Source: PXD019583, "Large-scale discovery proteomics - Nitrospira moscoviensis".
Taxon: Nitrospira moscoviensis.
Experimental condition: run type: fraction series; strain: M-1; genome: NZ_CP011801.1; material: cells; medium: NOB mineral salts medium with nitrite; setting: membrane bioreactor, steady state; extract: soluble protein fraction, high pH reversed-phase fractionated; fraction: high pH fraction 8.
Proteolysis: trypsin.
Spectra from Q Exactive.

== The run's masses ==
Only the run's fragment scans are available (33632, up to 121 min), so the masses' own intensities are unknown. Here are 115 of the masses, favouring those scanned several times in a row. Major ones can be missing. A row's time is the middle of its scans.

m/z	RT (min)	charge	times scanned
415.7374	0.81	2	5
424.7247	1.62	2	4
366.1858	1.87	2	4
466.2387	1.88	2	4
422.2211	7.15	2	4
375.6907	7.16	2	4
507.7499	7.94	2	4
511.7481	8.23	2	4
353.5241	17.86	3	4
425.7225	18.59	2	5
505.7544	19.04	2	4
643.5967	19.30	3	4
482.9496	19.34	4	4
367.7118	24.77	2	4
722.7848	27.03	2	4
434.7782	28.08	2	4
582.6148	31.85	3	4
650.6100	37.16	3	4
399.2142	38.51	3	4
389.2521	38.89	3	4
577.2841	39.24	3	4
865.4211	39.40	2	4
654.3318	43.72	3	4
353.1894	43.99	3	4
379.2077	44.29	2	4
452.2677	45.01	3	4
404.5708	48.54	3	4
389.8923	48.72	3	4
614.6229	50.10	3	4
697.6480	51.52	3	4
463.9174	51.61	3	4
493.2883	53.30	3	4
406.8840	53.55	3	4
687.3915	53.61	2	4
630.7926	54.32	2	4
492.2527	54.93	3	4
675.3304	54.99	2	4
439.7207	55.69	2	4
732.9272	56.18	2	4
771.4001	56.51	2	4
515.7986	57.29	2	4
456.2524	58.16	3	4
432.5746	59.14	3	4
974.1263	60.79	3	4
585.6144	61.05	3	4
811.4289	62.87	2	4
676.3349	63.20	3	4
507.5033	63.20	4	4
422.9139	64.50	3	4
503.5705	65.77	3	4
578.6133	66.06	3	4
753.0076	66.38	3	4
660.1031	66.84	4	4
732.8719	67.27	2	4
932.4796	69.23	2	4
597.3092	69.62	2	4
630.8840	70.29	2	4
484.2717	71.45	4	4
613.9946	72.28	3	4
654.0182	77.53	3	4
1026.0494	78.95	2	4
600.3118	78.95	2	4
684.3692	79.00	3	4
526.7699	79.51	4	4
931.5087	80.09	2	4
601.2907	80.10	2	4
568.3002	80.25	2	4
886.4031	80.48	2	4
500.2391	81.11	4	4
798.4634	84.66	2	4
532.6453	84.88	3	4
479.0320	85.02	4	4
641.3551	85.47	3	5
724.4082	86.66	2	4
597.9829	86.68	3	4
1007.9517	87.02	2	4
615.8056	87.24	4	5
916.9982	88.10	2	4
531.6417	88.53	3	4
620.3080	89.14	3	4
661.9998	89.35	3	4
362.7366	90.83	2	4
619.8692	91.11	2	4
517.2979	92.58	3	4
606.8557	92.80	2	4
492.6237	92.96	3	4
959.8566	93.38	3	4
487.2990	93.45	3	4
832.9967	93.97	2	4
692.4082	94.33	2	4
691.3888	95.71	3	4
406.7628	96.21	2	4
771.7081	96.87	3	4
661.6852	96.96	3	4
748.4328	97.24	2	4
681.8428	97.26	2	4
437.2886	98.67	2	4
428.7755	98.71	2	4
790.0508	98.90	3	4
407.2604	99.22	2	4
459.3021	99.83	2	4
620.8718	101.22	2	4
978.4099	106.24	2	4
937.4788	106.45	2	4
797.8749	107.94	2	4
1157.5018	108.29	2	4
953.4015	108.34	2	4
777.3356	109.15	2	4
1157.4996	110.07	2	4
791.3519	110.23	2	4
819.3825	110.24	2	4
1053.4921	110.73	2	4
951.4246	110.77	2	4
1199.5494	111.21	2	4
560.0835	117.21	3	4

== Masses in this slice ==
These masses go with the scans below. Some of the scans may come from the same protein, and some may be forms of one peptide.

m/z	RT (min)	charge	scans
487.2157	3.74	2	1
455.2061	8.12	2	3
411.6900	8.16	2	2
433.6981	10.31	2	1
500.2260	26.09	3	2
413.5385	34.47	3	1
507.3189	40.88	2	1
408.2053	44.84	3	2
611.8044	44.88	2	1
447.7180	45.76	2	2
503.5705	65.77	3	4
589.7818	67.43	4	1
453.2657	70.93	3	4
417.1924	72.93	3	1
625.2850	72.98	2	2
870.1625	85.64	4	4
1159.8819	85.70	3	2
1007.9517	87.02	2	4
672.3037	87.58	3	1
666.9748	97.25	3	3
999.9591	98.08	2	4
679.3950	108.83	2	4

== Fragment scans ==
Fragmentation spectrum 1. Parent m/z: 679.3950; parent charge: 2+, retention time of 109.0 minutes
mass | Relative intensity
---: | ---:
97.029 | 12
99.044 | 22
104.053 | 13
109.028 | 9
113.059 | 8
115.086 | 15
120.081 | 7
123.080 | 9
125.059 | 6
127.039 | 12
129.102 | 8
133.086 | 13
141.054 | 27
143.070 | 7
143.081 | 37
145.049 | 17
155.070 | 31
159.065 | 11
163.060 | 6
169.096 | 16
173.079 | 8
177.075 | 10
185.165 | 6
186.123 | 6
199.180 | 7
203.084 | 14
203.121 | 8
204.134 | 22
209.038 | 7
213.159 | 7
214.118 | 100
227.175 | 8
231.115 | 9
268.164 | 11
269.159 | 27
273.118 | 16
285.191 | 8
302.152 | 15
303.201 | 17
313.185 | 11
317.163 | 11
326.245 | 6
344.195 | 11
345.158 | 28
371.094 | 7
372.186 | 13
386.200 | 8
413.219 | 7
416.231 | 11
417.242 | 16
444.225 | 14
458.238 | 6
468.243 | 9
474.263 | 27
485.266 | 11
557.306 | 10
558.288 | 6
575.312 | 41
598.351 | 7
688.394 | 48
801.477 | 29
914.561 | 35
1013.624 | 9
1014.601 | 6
Proposed sequence: AAAMVLIITGNVGK (secure)
From: Putative Nitrite oxidoreductase, alpha subunit (NITMOv2_4538, A0A0K2GJY5)
Assignments:
ion	m/z
Imm-M	104.05
a(2)	115.09
y(1)-H2O	129.10
b(2)	143.08
VL-CO internal	185.17
a(3)	186.12
LI-CO internal	199.18
AM internal	203.08
MV-CO internal	203.12
y(2)	204.13
VL internal	213.16
b(3)	214.12
LI internal	227.18
MV internal	231.12
TGN internal	273.12
y(3)-H2O	285.19
AMV internal	302.15
y(3)	303.20
a(4)	317.16
b(4)	345.16
TGNV internal	372.19
ITGN internal	386.20
a(5)	416.23
y(4)	417.24
b(5)	444.23
y(5)	474.26
b(6)	557.31
y(6)-NH3	558.29
y(6)	575.31
y(7)	688.39
y(8)	801.48
y(9)	914.56
y(10)	1013.62

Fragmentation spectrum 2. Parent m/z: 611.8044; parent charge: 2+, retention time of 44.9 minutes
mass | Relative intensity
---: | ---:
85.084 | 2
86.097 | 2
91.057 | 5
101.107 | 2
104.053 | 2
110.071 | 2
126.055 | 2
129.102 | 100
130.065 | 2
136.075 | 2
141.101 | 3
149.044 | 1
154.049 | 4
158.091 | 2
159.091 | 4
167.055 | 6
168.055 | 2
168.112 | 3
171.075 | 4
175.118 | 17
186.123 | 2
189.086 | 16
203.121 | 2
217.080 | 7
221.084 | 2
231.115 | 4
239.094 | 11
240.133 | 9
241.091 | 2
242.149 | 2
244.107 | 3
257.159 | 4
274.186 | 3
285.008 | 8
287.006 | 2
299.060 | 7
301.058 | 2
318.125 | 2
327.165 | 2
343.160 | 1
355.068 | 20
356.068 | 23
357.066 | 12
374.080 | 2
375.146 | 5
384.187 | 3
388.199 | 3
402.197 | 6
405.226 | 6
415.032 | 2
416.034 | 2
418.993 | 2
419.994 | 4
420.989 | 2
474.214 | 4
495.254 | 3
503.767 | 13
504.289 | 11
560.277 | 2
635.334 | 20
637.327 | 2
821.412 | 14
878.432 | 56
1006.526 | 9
Proposed sequence: SEKGWMVMVR (secure)
From: Putative Nitrite oxidoreductase, alpha subunit (NITMOv2_4538, A0A0K2GJY5)
Assignments:
ion	m/z
Imm-K	101.11
Imm-M	104.05
y(1)-NH3	158.09
Imm-W	159.09
y(1)	175.12
KG internal	186.12
a(2)	189.09
MV-CO internal	203.12
b(2)	217.08
MV internal	231.12
GW internal	244.11
y(2)-NH3	257.16
y(2)	274.19
WM internal	318.13
b(3)-H2O	327.17
GWM internal	375.15
b(4)-H2O	384.19
y(3)-NH3	388.20
b(4)	402.20
y(3)	405.23
GWMV internal	474.21
y(8)-NH3(2+)	495.25
y(8)(2+)	503.77
y(4)	504.29
y(5)	635.33
y(6)	821.41
y(7)	878.43
y(8)	1006.53

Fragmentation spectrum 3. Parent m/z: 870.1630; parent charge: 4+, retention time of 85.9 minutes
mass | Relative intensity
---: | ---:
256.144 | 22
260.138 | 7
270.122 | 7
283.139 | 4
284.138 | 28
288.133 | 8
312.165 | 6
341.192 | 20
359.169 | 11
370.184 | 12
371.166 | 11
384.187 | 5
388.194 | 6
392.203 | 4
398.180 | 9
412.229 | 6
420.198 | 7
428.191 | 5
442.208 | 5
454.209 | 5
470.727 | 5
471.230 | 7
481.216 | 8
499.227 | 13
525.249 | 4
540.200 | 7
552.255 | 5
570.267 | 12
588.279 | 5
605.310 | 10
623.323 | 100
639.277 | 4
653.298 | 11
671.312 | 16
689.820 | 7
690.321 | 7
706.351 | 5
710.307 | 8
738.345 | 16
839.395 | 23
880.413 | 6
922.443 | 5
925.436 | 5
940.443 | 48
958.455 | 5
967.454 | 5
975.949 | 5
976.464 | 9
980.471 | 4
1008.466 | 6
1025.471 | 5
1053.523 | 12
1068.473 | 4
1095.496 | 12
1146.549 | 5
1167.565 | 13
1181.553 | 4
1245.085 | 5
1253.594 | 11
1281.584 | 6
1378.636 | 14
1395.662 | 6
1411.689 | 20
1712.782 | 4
Proposed sequence: AGTWTATPWSGAGLAVHTGEDPFNITTDPNAHGK (uncertain); AGTWTATPWSGAGIAVHTGEDPFNITTDPNAHGK (uncertain)
From: Putative Nitrite oxidoreductase, alpha subunit (NITMOv2_4538, A0A0K2GJY5)
Assignments for the first candidate:
ion	m/z
PW-CO internal	256.14
TW-CO internal	260.14
TW-H2O internal	270.12
PNA internal	283.14
PW internal	284.14
TW internal	288.13
y(6)(2+)	312.17
y(3)	341.19
WTA internal	359.17
b(4)-H2O	398.18
y(4)	412.23
y(8)(2+)	420.20
PWSG internal	428.19
y(9)(2+)	470.73
y(13)(3+)	471.23
b(5)-H2O	499.23
b(6)-H2O	570.27
b(6)	588.28
y(6)	623.32
b(7)-H2O	671.31
y(13)(2+)	706.35
y(7)	738.35
y(8)	839.40
y(9)-H2O	922.44
y(9)	940.44
b(20)-H2O(2+)	967.45
y(18)(2+)	975.95
b(20)(2+)	976.46
y(19)(2+)	1025.47
y(10)	1053.52
y(11)	1167.57
y(23)(2+)	1181.55
y(25)-NH3(2+)	1245.09
y(25)(2+)	1253.59
y(13)	1411.69
y(16)	1712.78

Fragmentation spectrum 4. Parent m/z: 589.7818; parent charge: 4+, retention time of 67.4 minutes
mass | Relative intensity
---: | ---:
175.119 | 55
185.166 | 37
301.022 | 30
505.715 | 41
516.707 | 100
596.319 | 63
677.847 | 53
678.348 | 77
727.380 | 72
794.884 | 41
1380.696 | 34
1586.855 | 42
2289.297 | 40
Proposed sequence: MKDYFAM(+15.99)VYANRVDVYAQR (uncertain); M(+15.99)KDYFAMVYANRVDVYAQR (outside chance)
From: Putative Nitrite oxidoreductase, alpha subunit (NITMOv2_4538, A0A0K2GJY5), if the peptide is right
Assignments for the first candidate:
ion	m/z
y(1)	175.12
y(10)(2+)	596.32
y(11)(2+)	677.85
y(11)(2+) M+1	678.35
y(12)(2+)	727.38
b(13)-NH3(2+)	794.88

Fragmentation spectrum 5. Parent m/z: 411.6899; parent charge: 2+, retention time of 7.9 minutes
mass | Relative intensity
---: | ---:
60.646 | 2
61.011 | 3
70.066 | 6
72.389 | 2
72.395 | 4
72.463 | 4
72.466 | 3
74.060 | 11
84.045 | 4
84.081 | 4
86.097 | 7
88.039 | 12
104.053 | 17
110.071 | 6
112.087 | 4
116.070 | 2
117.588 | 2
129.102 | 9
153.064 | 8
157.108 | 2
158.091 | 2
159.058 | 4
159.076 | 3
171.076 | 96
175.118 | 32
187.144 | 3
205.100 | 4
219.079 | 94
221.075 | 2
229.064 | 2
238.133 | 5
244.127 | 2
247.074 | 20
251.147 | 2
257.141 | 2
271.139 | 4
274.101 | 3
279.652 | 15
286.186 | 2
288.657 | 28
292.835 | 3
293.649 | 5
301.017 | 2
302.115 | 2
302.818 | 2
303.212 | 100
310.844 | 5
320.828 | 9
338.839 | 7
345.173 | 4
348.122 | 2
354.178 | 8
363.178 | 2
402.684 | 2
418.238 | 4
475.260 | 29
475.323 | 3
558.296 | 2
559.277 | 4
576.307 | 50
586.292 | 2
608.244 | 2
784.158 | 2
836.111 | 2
Proposed sequence: DMTGDKR (secure)
From: Putative Nitrite oxidoreductase, alpha subunit (NITMOv2_4538, A0A0K2GJY5)
Assignments:
ion	m/z
Imm-T	74.06
Imm-K-NH3	84.08
a(1)	88.04
Imm-M	104.05
Imm-R-NH3	112.09
y(1)-H2O	157.11
y(1)-NH3	158.09
TG internal	159.08
y(1)	175.12
a(2)	219.08
b(2)-H2O	229.06
y(4)(2+)	238.13
DK internal	244.13
b(2)	247.07
TGD internal	274.10
y(5)-H2O(2+)	279.65
y(2)-NH3	286.19
y(5)(2+)	288.66
y(2)	303.21
y(6)-H2O(2+)	345.17
b(3)	348.12
y(6)(2+)	354.18
p-H2O(2+)	402.68
y(3)	418.24
y(4)	475.26
y(5)-H2O	558.30
y(5)-NH3	559.28
y(5)	576.31

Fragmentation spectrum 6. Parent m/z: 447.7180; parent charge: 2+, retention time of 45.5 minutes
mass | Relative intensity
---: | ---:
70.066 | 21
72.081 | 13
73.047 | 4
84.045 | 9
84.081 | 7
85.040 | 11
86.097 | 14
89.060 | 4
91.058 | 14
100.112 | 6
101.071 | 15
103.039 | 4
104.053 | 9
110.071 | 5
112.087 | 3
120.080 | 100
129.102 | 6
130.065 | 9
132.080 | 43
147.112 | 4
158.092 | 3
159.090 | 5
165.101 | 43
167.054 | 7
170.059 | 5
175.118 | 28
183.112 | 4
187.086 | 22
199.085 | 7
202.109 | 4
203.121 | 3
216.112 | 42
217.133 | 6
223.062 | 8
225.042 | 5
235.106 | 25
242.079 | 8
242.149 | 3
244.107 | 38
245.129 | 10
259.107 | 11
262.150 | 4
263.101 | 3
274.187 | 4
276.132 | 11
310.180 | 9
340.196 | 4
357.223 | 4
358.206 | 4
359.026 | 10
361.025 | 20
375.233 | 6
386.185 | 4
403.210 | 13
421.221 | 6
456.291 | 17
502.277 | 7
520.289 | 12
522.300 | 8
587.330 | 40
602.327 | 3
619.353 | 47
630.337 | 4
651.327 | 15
Proposed sequence: GWMVM(+15.99)VR (secure)
From: Putative Nitrite oxidoreductase, alpha subunit (NITMOv2_4538, A0A0K2GJY5)
Assignments:
ion	m/z
Imm-V	72.08
Imm-M	104.05
Imm-R-NH3	112.09
y(1)-NH3	158.09
Imm-W	159.09
y(1)	175.12
a(2)	216.11
b(2)	244.11
y(2)	274.19
y(3)-CH4SO	357.22
y(3)-H2O	403.21
y(3)	421.22
y(4)-CH4SO	456.29
y(4)-H2O	502.28
y(4)	520.29
y(5)-CH4SO	587.33
y(5)	651.33

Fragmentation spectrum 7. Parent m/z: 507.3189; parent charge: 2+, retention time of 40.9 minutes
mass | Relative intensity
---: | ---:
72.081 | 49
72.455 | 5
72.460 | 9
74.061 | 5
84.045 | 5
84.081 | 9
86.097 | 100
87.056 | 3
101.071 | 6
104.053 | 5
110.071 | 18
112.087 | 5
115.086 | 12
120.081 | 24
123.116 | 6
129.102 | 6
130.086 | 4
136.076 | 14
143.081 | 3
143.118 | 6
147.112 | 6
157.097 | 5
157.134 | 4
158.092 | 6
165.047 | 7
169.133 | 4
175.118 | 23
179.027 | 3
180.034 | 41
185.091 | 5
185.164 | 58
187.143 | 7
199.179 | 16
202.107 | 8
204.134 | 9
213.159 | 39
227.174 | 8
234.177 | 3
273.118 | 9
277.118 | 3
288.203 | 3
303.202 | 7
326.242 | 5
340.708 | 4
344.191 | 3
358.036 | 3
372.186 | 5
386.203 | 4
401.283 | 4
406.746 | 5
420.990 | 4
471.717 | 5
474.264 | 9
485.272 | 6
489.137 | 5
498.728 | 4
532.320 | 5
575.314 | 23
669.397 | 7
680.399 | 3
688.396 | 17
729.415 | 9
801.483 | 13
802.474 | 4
Against scan 1, this peptide measures about 344.15 Da lighter. The peaks in common include scan 1's y(2), y(3), y(5), y(6), y(7) and y(8). Moved by the same mass: that scan's b(6) to 213.16 (b(2) here).
Proposed sequence: VLIITGNVGK (secure)
From: Putative Nitrite oxidoreductase, alpha subunit (NITMOv2_4538, A0A0K2GJY5)
Assignments:
ion	m/z
Imm-V	72.08
Imm-T	74.06
Imm-K-NH3	84.08
Imm-L/I	86.10
Imm-N	87.06
y(1)-H2O	129.10
y(1)-NH3	130.09
y(1)	147.11
VG internal	157.10
a(2)	185.16
LI-CO internal	199.18
y(2)	204.13
b(2)	213.16
LI internal	227.17
TGN internal	273.12
y(3)	303.20
b(3)	326.24
TGNV internal	372.19
ITGN internal	386.20
y(5)	474.26
y(6)	575.31
y(7)	688.40
y(8)	801.48

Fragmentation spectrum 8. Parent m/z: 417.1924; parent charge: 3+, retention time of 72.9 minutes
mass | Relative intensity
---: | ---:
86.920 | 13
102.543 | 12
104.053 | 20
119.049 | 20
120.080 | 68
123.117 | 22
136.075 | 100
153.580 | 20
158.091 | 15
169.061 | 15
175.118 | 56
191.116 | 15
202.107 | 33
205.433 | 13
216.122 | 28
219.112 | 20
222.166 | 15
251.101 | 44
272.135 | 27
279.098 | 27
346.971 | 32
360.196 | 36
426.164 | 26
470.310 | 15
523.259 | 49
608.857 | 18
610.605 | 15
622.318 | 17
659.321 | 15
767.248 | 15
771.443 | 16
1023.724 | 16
Proposed sequence: DYFAMVYANR (secure)
From: Putative Nitrite oxidoreductase, alpha subunit (NITMOv2_4538, A0A0K2GJY5)
Assignments:
ion	m/z
Imm-M	104.05
Imm-F	120.08
Imm-Y	136.08
y(1)-NH3	158.09
y(1)	175.12
FA-CO internal	191.12
FA internal	219.11
a(2)	251.10
y(2)-NH3	272.14
b(2)	279.10
y(3)	360.20
b(3)	426.16
y(4)	523.26
y(5)	622.32

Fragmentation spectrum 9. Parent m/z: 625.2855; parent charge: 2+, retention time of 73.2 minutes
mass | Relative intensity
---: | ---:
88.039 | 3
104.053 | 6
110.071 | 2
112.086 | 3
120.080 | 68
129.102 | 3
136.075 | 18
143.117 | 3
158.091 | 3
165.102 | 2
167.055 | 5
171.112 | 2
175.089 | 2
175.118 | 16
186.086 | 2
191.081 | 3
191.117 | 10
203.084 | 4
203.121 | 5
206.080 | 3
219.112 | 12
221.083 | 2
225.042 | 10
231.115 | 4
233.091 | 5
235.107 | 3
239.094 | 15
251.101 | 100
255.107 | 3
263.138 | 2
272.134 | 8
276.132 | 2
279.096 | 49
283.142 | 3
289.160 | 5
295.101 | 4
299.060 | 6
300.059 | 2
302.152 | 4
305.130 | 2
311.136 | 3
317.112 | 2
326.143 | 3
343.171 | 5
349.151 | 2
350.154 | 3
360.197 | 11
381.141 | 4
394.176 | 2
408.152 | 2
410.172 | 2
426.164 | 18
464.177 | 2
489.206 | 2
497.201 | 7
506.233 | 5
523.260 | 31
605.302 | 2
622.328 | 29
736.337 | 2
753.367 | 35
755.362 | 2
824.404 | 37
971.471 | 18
The same neutral mass as scan 8, in a different charge state and at about the same time. Shared peaks include scan 8's b(2), b(3), y(1), y(3), y(4) and y(5).
Proposed sequence: DYFAMVYANR (secure)
From: Putative Nitrite oxidoreductase, alpha subunit (NITMOv2_4538, A0A0K2GJY5)
Assignments:
ion	m/z
a(1)	88.04
Imm-M	104.05
Imm-R-NH3	112.09
Imm-F	120.08
Imm-Y	136.08
y(1)-NH3	158.09
AM-CO internal	175.09
y(1)	175.12
AN internal	186.09
FA-CO internal	191.12
AM internal	203.08
MV-CO internal	203.12
FA internal	219.11
MV internal	231.12
YA internal	235.11
a(2)	251.10
VY internal	263.14
y(2)-NH3	272.13
b(2)	279.10
YF-CO internal	283.14
y(2)	289.16
AMV internal	302.15
YF internal	311.14
y(3)-NH3	343.17
YAN internal	349.15
FAM internal	350.15
y(3)	360.20
MVY internal	394.18
b(3)-H2O	408.15
b(3)	426.16
b(4)	497.20
y(4)-NH3	506.23
y(4)	523.26
y(5)-NH3	605.30
y(5)	622.33
y(6)-NH3	736.34
y(6)	753.37
y(7)	824.40
y(8)	971.47

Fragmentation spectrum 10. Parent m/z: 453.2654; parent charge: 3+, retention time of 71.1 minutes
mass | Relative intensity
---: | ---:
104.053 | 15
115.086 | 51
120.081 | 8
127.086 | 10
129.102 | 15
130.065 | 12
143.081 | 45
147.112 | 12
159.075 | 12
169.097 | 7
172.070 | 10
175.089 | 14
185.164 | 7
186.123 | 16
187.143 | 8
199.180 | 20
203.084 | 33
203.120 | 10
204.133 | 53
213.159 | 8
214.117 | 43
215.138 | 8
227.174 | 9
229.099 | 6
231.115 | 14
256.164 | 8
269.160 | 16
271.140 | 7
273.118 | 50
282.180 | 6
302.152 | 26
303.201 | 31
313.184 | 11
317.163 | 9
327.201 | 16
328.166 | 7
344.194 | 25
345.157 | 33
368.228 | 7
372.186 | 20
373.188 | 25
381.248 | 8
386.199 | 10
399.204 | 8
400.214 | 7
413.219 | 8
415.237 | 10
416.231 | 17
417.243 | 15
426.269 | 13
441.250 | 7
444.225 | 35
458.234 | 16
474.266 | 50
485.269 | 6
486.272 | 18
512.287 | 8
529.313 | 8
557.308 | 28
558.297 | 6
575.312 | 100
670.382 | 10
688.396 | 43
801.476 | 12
Same neutral mass as scan 1, in a different charge state, but 38 min earlier. The peaks in common include scan 1's b(6), y(2), y(3), y(4), y(5), y(6), y(7) and y(8).
Proposed sequence: AAAMVLIITGNVGK (secure)
From: Putative Nitrite oxidoreductase, alpha subunit (NITMOv2_4538, A0A0K2GJY5)
Assignments:
ion	m/z
Imm-M	104.05
a(2)	115.09
y(1)-H2O	129.10
b(2)	143.08
y(1)	147.11
TG internal	159.08
GN internal	172.07
AM-CO internal	175.09
VL-CO internal	185.16
a(3)	186.12
IT-CO internal	187.14
LI-CO internal	199.18
AM internal	203.08
MV-CO internal	203.12
y(2)	204.13
VL internal	213.16
b(3)	214.12
IT internal	215.14
LI internal	227.17
MV internal	231.12
GNV internal	271.14
TGN internal	273.12
AMV internal	302.15
y(3)	303.20
a(4)	317.16
b(4)	345.16
TGNV internal	372.19
AAMV internal	373.19
ITGN internal	386.20
y(4)-NH3	400.21
AMVL internal	415.24
a(5)	416.23
y(4)	417.24
b(5)	444.23
y(5)	474.27
a(6)	529.31
b(6)	557.31
y(6)	575.31
y(7)	688.40
y(8)	801.48

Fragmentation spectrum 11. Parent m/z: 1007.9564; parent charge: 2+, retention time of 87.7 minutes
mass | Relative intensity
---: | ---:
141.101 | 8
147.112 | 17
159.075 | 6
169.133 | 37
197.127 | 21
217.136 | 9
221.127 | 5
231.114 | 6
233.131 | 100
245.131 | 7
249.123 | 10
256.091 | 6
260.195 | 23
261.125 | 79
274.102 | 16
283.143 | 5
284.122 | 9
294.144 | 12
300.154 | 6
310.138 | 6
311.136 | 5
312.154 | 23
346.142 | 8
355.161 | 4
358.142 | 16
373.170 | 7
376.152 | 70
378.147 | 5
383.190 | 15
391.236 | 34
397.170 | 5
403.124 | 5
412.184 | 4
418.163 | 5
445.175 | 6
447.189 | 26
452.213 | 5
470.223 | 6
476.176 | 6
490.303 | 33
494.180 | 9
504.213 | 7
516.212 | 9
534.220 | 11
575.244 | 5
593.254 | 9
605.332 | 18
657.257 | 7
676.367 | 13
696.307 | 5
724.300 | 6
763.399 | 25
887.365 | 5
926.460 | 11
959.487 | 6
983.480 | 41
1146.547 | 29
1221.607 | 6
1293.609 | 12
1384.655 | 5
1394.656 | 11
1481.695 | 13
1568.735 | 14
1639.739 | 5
Proposed sequence: M(+15.99)LDASSTFYGYSADVMLK (secure)
From: Putative Nitrite oxidoreductase, alpha subunit (NITMOv2_4538, A0A0K2GJY5)
Assignments:
ion	m/z
y(1)	147.11
AS internal	159.08
b(2)-CH4SO	197.13
ML-CO internal	217.14
TF-CO internal	221.13
VM internal	231.11
a(2)	233.13
ML internal	245.13
TF internal	249.12
DAS-H2O internal	256.09
y(2)	260.20
b(2)	261.13
DAS internal	274.10
FY-CO internal	283.14
LDA internal	300.15
FY internal	311.14
b(3)-CH4SO	312.15
DVM internal	346.14
b(3)-H2O	358.14
SADV internal	373.17
b(3)	376.15
b(4)-CH4SO	383.19
y(3)	391.24
TFY internal	412.18
b(4)	447.19
b(5)-CH4SO	470.22
y(4)	490.30
b(5)-H2O	516.21
b(5)	534.22
y(5)	605.33
y(6)	676.37
y(7)	763.40
y(8)	926.46
y(9)	983.48
y(10)	1146.55
y(11)	1293.61
y(12)	1394.66
y(13)	1481.70
y(14)	1568.74

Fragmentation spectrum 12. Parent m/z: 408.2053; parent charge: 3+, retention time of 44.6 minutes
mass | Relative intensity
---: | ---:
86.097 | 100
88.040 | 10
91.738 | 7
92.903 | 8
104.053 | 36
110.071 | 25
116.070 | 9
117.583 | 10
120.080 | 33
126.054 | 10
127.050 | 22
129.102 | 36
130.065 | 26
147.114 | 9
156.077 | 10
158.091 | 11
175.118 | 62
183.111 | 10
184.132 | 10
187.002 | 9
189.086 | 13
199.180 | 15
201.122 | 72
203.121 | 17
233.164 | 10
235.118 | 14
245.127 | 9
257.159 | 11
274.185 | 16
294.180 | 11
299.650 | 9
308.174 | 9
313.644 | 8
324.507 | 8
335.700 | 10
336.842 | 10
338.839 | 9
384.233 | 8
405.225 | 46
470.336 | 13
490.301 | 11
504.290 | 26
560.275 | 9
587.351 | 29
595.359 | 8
The same neutral mass as scan 2, in a different charge state and at about the same time. Recurring here: that scan's y(1), y(2), y(3) and y(4).
Proposed sequence: SEKGWMVMVR (probable)
From: Putative Nitrite oxidoreductase, alpha subunit (NITMOv2_4538, A0A0K2GJY5)
Assignments:
ion	m/z
Imm-M	104.05
y(1)-NH3	158.09
y(1)	175.12
a(2)	189.09
y(3)(2+)	203.12
y(2)-NH3	257.16
y(2)	274.19
y(3)	405.23
y(4)	504.29

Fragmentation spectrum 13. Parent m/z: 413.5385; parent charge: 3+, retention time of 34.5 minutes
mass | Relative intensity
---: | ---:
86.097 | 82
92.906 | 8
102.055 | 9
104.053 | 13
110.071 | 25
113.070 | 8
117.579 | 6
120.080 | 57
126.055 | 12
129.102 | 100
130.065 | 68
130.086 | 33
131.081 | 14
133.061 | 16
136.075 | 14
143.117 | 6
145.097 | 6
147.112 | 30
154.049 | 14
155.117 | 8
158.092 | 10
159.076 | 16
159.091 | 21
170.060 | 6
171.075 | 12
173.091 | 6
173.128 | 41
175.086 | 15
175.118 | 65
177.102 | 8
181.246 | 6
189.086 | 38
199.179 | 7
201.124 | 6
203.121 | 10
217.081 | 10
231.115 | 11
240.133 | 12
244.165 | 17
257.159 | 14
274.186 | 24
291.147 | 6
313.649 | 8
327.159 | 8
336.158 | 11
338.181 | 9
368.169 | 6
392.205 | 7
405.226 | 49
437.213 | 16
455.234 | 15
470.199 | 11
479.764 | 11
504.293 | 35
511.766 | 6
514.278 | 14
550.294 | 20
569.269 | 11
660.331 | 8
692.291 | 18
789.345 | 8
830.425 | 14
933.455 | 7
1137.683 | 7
Compared with scan 2, the neutral mass is about 16.00 Da heavier. Shared peaks include scan 2's b(2), y(1), y(2), y(3) and y(4). Shifted by that mass, divided by the ion's charge: scan 2's y(8)(2+) to 511.77.
Proposed sequence: SEKGWM(+15.99)VMVR (secure)
From: Putative Nitrite oxidoreductase, alpha subunit (NITMOv2_4538, A0A0K2GJY5)
Assignments:
ion	m/z
Imm-E	102.06
Imm-M	104.05
y(1)-NH3	158.09
Imm-W	159.09
b(3)(2+)	173.09
y(1)	175.12
a(2)	189.09
b(2)	217.08
y(2)-NH3	257.16
y(2)	274.19
p-CH4SO(3+)	392.21
y(3)	405.23
y(8)-CH4SO(2+)	479.76
y(4)	504.29
y(8)(2+)	511.77
y(7)-CH4SO	830.43

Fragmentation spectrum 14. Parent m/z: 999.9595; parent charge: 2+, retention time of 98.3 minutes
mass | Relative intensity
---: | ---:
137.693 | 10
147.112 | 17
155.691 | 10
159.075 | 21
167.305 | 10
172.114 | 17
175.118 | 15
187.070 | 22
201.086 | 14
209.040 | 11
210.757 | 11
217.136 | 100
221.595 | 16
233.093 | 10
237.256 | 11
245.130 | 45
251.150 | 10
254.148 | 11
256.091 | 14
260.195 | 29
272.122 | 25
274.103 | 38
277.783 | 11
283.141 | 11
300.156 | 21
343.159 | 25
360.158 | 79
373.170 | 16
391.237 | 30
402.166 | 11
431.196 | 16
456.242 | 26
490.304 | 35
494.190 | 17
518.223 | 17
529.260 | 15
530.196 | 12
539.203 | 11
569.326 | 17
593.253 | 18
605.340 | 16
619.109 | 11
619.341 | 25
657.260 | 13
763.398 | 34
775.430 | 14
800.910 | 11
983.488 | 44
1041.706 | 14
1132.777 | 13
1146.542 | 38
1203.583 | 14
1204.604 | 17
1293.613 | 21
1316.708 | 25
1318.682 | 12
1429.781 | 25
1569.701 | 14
Compared with scan 11, this peptide measures about 15.99 Da lighter. Shared peaks include that scan's y(2), y(3), y(4), y(5), y(7), y(9), y(10) and y(11). Moved by the same mass: that scan's b(2) to 245.13, b(3) to 360.16, b(4) to 431.20, b(5) to 518.22.
Proposed sequence: MLDASSTFYGYSADVMLK (secure)
From: Putative Nitrite oxidoreductase, alpha subunit (NITMOv2_4538, A0A0K2GJY5)
Assignments:
ion	m/z
y(1)	147.11
AS internal	159.08
DA internal	187.07
a(2)	217.14
b(2)	245.13
DAS-H2O internal	256.09
y(2)	260.20
DAS internal	274.10
LDA internal	300.16
b(3)	360.16
SADV internal	373.17
y(3)	391.24
b(4)	431.20
y(4)	490.30
b(5)	518.22
y(5)	605.34
y(7)	763.40
y(9)	983.49
y(10)	1146.54
y(11)	1293.61

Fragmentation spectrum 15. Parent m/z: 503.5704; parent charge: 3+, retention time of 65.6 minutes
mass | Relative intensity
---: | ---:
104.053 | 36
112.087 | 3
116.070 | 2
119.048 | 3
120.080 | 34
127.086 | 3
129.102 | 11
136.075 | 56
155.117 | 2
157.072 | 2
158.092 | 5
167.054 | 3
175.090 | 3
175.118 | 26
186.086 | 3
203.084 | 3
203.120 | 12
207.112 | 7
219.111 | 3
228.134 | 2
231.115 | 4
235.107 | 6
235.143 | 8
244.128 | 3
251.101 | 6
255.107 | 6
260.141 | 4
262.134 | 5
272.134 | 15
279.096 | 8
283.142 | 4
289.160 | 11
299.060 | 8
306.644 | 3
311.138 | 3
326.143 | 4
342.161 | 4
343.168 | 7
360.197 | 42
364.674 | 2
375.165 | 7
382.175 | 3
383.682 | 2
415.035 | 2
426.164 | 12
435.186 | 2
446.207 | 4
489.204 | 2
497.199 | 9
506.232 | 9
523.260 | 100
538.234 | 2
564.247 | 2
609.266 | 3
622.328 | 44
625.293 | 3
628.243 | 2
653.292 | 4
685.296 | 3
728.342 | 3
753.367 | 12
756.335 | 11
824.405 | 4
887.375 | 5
Compared with scan 9, this peptide measures about 259.13 Da heavier. Shared peaks include that scan's y(1), y(2), y(3), y(4), y(5), y(6) and y(7). Moved by the same mass: scan 9's b(2) to 538.23 (b(4) here), b(3) to 685.30 (b(5) here), b(4) to 756.34 (b(6) here).
Proposed sequence: MKDYFAMVYANR (secure)
From: Putative Nitrite oxidoreductase, alpha subunit (NITMOv2_4538, A0A0K2GJY5)
Assignments:
ion	m/z
Imm-M	104.05
Imm-R-NH3	112.09
Imm-F	120.08
Imm-Y	136.08
y(1)-NH3	158.09
AM-CO internal	175.09
y(1)	175.12
AN internal	186.09
AM internal	203.08
MV-CO internal	203.12
YA-CO internal	207.11
FA internal	219.11
MV internal	231.12
YA internal	235.11
KD internal	244.13
DY-CO internal	251.10
b(2)	260.14
y(4)(2+)	262.13
y(2)-NH3	272.13
DY internal	279.10
YF-CO internal	283.14
y(2)	289.16
YF internal	311.14
y(3)-NH3	343.17
y(3)	360.20
b(3)	375.17
YFA internal	382.18
DYF internal	426.16
b(7)-H2O(2+)	435.19
DYFA internal	497.20
y(4)-NH3	506.23
y(4)	523.26
b(4)	538.23
y(5)	622.33
b(5)	685.30
a(6)	728.34
y(6)	753.37
b(6)	756.34
y(7)	824.41
b(7)	887.38

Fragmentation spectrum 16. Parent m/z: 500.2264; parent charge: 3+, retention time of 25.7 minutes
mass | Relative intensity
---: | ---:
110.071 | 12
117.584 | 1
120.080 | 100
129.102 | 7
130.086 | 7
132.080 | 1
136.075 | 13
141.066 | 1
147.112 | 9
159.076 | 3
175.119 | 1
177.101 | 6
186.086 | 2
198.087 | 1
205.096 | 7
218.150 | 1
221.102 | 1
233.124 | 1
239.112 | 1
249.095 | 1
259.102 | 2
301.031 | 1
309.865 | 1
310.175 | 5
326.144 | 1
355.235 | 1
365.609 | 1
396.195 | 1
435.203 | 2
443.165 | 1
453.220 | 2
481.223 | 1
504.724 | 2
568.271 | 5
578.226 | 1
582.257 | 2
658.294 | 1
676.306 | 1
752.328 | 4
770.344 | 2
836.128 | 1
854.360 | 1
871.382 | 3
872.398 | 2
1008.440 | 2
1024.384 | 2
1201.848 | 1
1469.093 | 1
Proposed sequence: FGTGQHTW(+31.99)AGNYK (probable)
From: Putative Nitrite oxidoreductase, alpha subunit (NITMOv2_4538, A0A0K2GJY5)
Assignments:
ion	m/z
Imm-H	110.07
Imm-F	120.08
y(1)-H2O	129.10
y(1)-NH3	130.09
Imm-Y	136.08
GT-H2O internal	141.07
y(1)	147.11
GT internal	159.08
a(2)	177.10
GQ internal	186.09
b(2)	205.10
HT-H2O internal	221.10
HT internal	239.11
y(2)	310.18
y(8)(2+)	504.72
y(12)(2+)	676.31
y(6)	770.34
y(7)-NH3	854.36
y(7)	871.38
y(8)	1008.44

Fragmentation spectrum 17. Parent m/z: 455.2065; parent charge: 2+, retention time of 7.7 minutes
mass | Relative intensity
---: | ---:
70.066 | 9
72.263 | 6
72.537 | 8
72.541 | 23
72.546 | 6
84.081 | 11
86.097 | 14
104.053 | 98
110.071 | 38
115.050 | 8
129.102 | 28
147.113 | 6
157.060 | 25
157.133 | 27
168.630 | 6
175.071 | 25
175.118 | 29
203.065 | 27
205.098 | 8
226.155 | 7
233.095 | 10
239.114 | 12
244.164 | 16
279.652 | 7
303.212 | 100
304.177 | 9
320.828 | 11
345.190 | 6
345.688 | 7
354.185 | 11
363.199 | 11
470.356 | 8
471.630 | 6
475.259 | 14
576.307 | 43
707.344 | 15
Compared with scan 5, the neutral mass is about 87.03 Da heavier. Shared peaks include scan 5's y(1), y(2), y(4) and y(5).
Proposed sequence: SDMTGDKR (secure)
From: Putative Nitrite oxidoreductase, alpha subunit (NITMOv2_4538, A0A0K2GJY5)
Assignments:
ion	m/z
Imm-K-NH3	84.08
Imm-M	104.05
a(2)	175.07
y(1)	175.12
b(2)	203.07
MT-CO internal	205.10
MT internal	233.10
y(5)-H2O(2+)	279.65
y(2)	303.21
y(4)	475.26
y(5)	576.31
y(6)	707.34

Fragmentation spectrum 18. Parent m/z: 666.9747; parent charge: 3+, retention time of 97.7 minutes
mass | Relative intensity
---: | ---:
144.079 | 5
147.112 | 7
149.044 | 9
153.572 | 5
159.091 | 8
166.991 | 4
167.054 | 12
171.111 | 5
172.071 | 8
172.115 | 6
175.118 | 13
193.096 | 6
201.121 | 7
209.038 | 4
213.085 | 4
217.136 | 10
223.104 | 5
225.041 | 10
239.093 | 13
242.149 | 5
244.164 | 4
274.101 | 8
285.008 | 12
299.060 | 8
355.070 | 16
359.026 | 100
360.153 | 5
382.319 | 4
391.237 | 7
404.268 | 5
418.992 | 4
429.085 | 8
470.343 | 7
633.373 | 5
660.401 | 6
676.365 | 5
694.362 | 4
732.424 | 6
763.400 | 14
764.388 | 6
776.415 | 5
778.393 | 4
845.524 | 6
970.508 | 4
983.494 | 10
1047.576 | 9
Same neutral mass as scan 14, in a different charge state. Recurring here: that scan's b(3), y(1), y(3), y(7) and y(9).
Proposed sequence: MLDASSTFYGYSADVMLK (probable)
From: Putative Nitrite oxidoreductase, alpha subunit (NITMOv2_4538, A0A0K2GJY5)
Assignments:
ion	m/z
y(1)	147.11
a(2)	217.14
b(3)	360.15
y(3)	391.24
y(6)	676.37
y(7)	763.40
y(9)	983.49

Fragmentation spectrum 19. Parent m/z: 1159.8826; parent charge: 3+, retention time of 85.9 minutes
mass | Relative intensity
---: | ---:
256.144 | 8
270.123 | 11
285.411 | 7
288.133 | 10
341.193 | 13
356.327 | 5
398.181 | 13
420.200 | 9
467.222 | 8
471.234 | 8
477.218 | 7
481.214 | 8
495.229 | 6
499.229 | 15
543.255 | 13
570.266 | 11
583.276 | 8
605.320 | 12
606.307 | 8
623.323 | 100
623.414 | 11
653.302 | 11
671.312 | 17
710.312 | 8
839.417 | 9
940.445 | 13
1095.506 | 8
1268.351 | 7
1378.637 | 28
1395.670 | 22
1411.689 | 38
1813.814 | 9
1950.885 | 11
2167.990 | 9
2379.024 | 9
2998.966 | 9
Proposed sequence: AGTWTATPWSGAGLAVHTGEDPFNITTDPNAHGK (outside chance); AGTWTATPWSGAGIAVHTGEDPFNITTDPNAHGK (outside chance)
From: Putative Nitrite oxidoreductase, alpha subunit (NITMOv2_4538, A0A0K2GJY5), if the peptide is right
Assignments for the first candidate:
ion	m/z
TW-H2O internal	270.12
TW internal	288.13
y(3)	341.19
b(4)-H2O	398.18
y(8)(2+)	420.20
PNAHG internal	477.22
b(5)-H2O	499.23
b(6)-H2O	570.27
y(6)	623.32
b(7)-H2O	671.31
y(9)	940.45
y(13)	1411.69
y(17)	1813.81
y(18)	1950.89

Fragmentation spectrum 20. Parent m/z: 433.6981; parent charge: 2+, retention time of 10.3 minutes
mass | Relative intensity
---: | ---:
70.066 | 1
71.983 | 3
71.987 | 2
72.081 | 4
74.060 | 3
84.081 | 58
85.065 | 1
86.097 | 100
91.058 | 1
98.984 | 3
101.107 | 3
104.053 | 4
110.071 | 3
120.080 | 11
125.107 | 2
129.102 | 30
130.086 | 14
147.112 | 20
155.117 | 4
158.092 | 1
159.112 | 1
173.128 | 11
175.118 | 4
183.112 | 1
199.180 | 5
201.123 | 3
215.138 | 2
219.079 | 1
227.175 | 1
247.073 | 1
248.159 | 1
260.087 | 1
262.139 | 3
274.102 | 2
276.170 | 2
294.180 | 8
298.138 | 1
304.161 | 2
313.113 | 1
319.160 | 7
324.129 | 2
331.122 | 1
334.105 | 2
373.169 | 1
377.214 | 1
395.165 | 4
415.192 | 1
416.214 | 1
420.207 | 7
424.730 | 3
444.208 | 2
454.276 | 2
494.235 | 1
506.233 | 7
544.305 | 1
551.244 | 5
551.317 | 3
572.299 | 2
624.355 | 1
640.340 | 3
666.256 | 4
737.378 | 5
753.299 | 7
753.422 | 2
Proposed sequence: LSDMTGDK (secure)
From: Putative Nitrite oxidoreductase, alpha subunit (NITMOv2_4538, A0A0K2GJY5)
Assignments:
ion	m/z
Imm-T	74.06
Imm-K-NH3	84.08
Imm-L/I	86.10
Imm-K	101.11
Imm-M	104.05
y(1)-H2O	129.10
y(1)-NH3	130.09
y(1)	147.11
a(2)	173.13
b(2)-H2O	183.11
b(2)	201.12
DM-CO internal	219.08
DM internal	247.07
y(2)	262.14
TGD internal	274.10
b(3)-H2O	298.14
y(3)	319.16
SDM internal	334.11
y(4)	420.21
y(5)	551.24
y(7)	753.30

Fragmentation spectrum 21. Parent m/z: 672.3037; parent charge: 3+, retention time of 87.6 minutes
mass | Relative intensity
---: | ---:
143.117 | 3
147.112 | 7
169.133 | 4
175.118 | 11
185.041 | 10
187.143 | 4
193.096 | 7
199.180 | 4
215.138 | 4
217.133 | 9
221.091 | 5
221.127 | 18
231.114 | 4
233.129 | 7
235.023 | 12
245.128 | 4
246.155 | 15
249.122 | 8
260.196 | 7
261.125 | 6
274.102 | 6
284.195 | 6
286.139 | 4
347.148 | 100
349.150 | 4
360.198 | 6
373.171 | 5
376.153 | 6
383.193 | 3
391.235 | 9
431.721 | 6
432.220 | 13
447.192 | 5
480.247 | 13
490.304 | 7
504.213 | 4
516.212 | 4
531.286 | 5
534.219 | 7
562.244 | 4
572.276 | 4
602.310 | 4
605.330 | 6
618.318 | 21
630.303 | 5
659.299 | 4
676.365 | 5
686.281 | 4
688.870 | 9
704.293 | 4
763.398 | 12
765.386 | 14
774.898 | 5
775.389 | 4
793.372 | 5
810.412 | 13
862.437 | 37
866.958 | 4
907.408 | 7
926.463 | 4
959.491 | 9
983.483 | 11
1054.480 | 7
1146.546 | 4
The same neutral mass as scan 11, at another charge and at about the same time. The peaks in common include that scan's y(3), y(4), y(5), y(6), y(7), y(8), y(9) and y(10).
Proposed sequence: M(+15.99)LDASSTFYGYSADVMLK (secure)
From: Putative Nitrite oxidoreductase, alpha subunit (NITMOv2_4538, A0A0K2GJY5)
Assignments:
ion	m/z
y(1)	147.11
a(2)	233.13
y(2)	260.20
b(2)	261.13
b(3)	376.15
b(4)-CH4SO	383.19
y(3)	391.24
b(4)	447.19
y(4)	490.30
b(5)-H2O	516.21
b(5)	534.22
y(5)	605.33
y(6)	676.37
b(7)-H2O	704.29
y(7)	763.40
y(8)	926.46
y(9)	983.48
y(10)	1146.55

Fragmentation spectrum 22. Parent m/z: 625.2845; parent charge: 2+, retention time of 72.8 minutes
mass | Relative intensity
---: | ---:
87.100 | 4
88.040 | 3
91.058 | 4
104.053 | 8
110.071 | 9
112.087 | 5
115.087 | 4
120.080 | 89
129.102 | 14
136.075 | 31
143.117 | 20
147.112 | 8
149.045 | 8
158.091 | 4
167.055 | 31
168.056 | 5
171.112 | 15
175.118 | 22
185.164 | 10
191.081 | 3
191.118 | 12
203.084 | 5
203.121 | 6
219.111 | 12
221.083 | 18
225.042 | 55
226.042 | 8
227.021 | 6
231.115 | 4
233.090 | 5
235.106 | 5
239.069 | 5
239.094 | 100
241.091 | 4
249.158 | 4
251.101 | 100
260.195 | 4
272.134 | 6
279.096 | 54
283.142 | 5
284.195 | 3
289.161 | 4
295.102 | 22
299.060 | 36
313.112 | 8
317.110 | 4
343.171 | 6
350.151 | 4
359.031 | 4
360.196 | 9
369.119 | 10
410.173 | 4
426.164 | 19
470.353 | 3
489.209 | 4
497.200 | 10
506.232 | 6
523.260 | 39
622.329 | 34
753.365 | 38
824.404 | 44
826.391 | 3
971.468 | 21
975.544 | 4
Same neutral mass as scan 8, at another charge and at about the same time. Recurring here: scan 8's b(2), b(3), y(1), y(3), y(4) and y(5).
Proposed sequence: DYFAMVYANR (secure)
From: Putative Nitrite oxidoreductase, alpha subunit (NITMOv2_4538, A0A0K2GJY5)
Assignments:
ion	m/z
a(1)	88.04
Imm-M	104.05
Imm-R-NH3	112.09
Imm-F	120.08
Imm-Y	136.08
y(1)-NH3	158.09
y(1)	175.12
FA-CO internal	191.12
AM internal	203.08
MV-CO internal	203.12
FA internal	219.11
MV internal	231.12
YA internal	235.11
a(2)	251.10
y(2)-NH3	272.13
b(2)	279.10
y(2)	289.16
y(3)-NH3	343.17
FAM internal	350.15
y(3)	360.20
b(3)	426.16
b(4)	497.20
y(4)-NH3	506.23
y(4)	523.26
y(5)	622.33
y(6)	753.37
y(7)	824.40
y(8)	971.47

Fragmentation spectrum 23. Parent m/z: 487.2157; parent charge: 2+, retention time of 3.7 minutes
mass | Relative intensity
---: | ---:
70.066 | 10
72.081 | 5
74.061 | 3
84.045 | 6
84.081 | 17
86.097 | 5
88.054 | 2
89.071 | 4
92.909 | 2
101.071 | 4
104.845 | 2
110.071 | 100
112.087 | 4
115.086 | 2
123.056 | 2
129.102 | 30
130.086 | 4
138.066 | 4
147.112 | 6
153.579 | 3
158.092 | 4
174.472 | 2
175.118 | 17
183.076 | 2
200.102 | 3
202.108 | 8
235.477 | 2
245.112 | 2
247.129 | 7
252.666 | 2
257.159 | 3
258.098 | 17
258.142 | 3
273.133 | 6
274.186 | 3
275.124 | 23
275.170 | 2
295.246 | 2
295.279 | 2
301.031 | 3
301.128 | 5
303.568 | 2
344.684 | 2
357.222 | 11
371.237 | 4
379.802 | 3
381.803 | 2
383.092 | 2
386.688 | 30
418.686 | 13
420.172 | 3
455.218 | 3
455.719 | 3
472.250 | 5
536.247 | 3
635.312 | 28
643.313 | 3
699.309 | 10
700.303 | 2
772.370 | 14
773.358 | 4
Proposed sequence: HHYDM(+15.99)VR (secure)
From: Putative Nitrite oxidoreductase, alpha subunit (NITMOv2_4538, A0A0K2GJY5)
Assignments:
ion	m/z
Imm-V	72.08
Imm-H	110.07
Imm-R-NH3	112.09
y(1)-NH3	158.09
y(1)	175.12
a(2)	247.13
y(2)-NH3	257.16
y(2)	274.19
b(2)	275.12
y(3)-CH4SO	357.22
y(6)-CH4SO(2+)	386.69
y(6)(2+)	418.69
b(3)-H2O	420.17
p-CH4SO(2+)	455.22
p-CH4SO(2+) M+1	455.72
y(4)-CH4SO	472.25
y(4)	536.25
y(5)-CH4SO	635.31
y(5)	699.31
y(6)-CH4SO	772.37

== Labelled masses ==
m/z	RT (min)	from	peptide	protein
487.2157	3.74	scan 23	HHYDM(+15.99)VR	Putative Nitrite oxidoreductase, alpha subunit (A0A0K2GJY5)
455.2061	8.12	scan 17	SDMTGDKR	Putative Nitrite oxidoreductase, alpha subunit (A0A0K2GJY5)
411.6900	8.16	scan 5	DMTGDKR	Putative Nitrite oxidoreductase, alpha subunit (A0A0K2GJY5)
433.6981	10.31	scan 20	LSDMTGDK	Putative Nitrite oxidoreductase, alpha subunit (A0A0K2GJY5)
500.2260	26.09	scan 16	FGTGQHTW(+31.99)AGNYK	Putative Nitrite oxidoreductase, alpha subunit (A0A0K2GJY5)
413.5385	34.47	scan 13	SEKGWM(+15.99)VMVR	Putative Nitrite oxidoreductase, alpha subunit (A0A0K2GJY5)
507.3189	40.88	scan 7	VLIITGNVGK	Putative Nitrite oxidoreductase, alpha subunit (A0A0K2GJY5)
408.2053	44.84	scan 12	SEKGWMVMVR	Putative Nitrite oxidoreductase, alpha subunit (A0A0K2GJY5)
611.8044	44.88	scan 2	SEKGWMVMVR	Putative Nitrite oxidoreductase, alpha subunit (A0A0K2GJY5)
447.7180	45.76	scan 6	GWMVM(+15.99)VR	Putative Nitrite oxidoreductase, alpha subunit (A0A0K2GJY5)
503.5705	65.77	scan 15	MKDYFAMVYANR	Putative Nitrite oxidoreductase, alpha subunit (A0A0K2GJY5)
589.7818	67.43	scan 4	MKDYFAM(+15.99)VYANRVDVYAQR (only a guess)	Putative Nitrite oxidoreductase, alpha subunit (A0A0K2GJY5), if the peptide is right
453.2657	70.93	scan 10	AAAMVLIITGNVGK	Putative Nitrite oxidoreductase, alpha subunit (A0A0K2GJY5)
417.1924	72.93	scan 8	DYFAMVYANR	Putative Nitrite oxidoreductase, alpha subunit (A0A0K2GJY5)
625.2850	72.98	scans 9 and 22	DYFAMVYANR	Putative Nitrite oxidoreductase, alpha subunit (A0A0K2GJY5)
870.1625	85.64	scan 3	AGTWTATPWSGAGLAVHTGEDPFNITTDPNAHGK (I or L uncertain)	Putative Nitrite oxidoreductase, alpha subunit (A0A0K2GJY5)
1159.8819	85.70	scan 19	AGTWTATPWSGAGLAVHTGEDPFNITTDPNAHGK (only a guess)	Putative Nitrite oxidoreductase, alpha subunit (A0A0K2GJY5), if the peptide is right
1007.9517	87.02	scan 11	M(+15.99)LDASSTFYGYSADVMLK	Putative Nitrite oxidoreductase, alpha subunit (A0A0K2GJY5)
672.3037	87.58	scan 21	M(+15.99)LDASSTFYGYSADVMLK	Putative Nitrite oxidoreductase, alpha subunit (A0A0K2GJY5)
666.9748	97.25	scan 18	MLDASSTFYGYSADVMLK	Putative Nitrite oxidoreductase, alpha subunit (A0A0K2GJY5)
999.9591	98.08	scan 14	MLDASSTFYGYSADVMLK	Putative Nitrite oxidoreductase, alpha subunit (A0A0K2GJY5)
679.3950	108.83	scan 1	AAAMVLIITGNVGK	Putative Nitrite oxidoreductase, alpha subunit (A0A0K2GJY5)

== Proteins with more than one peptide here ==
- Scans 1, 2, 3, 5, 6, 7, 8, 9, 10, 11, 12, 13, 14, 15, 16, 17, 18, 20, 21, 22 and 23: 13 peptides of Putative Nitrite oxidoreductase, alpha subunit (NITMOv2_4538, A0A0K2GJY5). These scans cover residues 542-602, 663-669, 745-765 and 773-800 of its 1145 residues. Scans 4 and 19 may belong here too.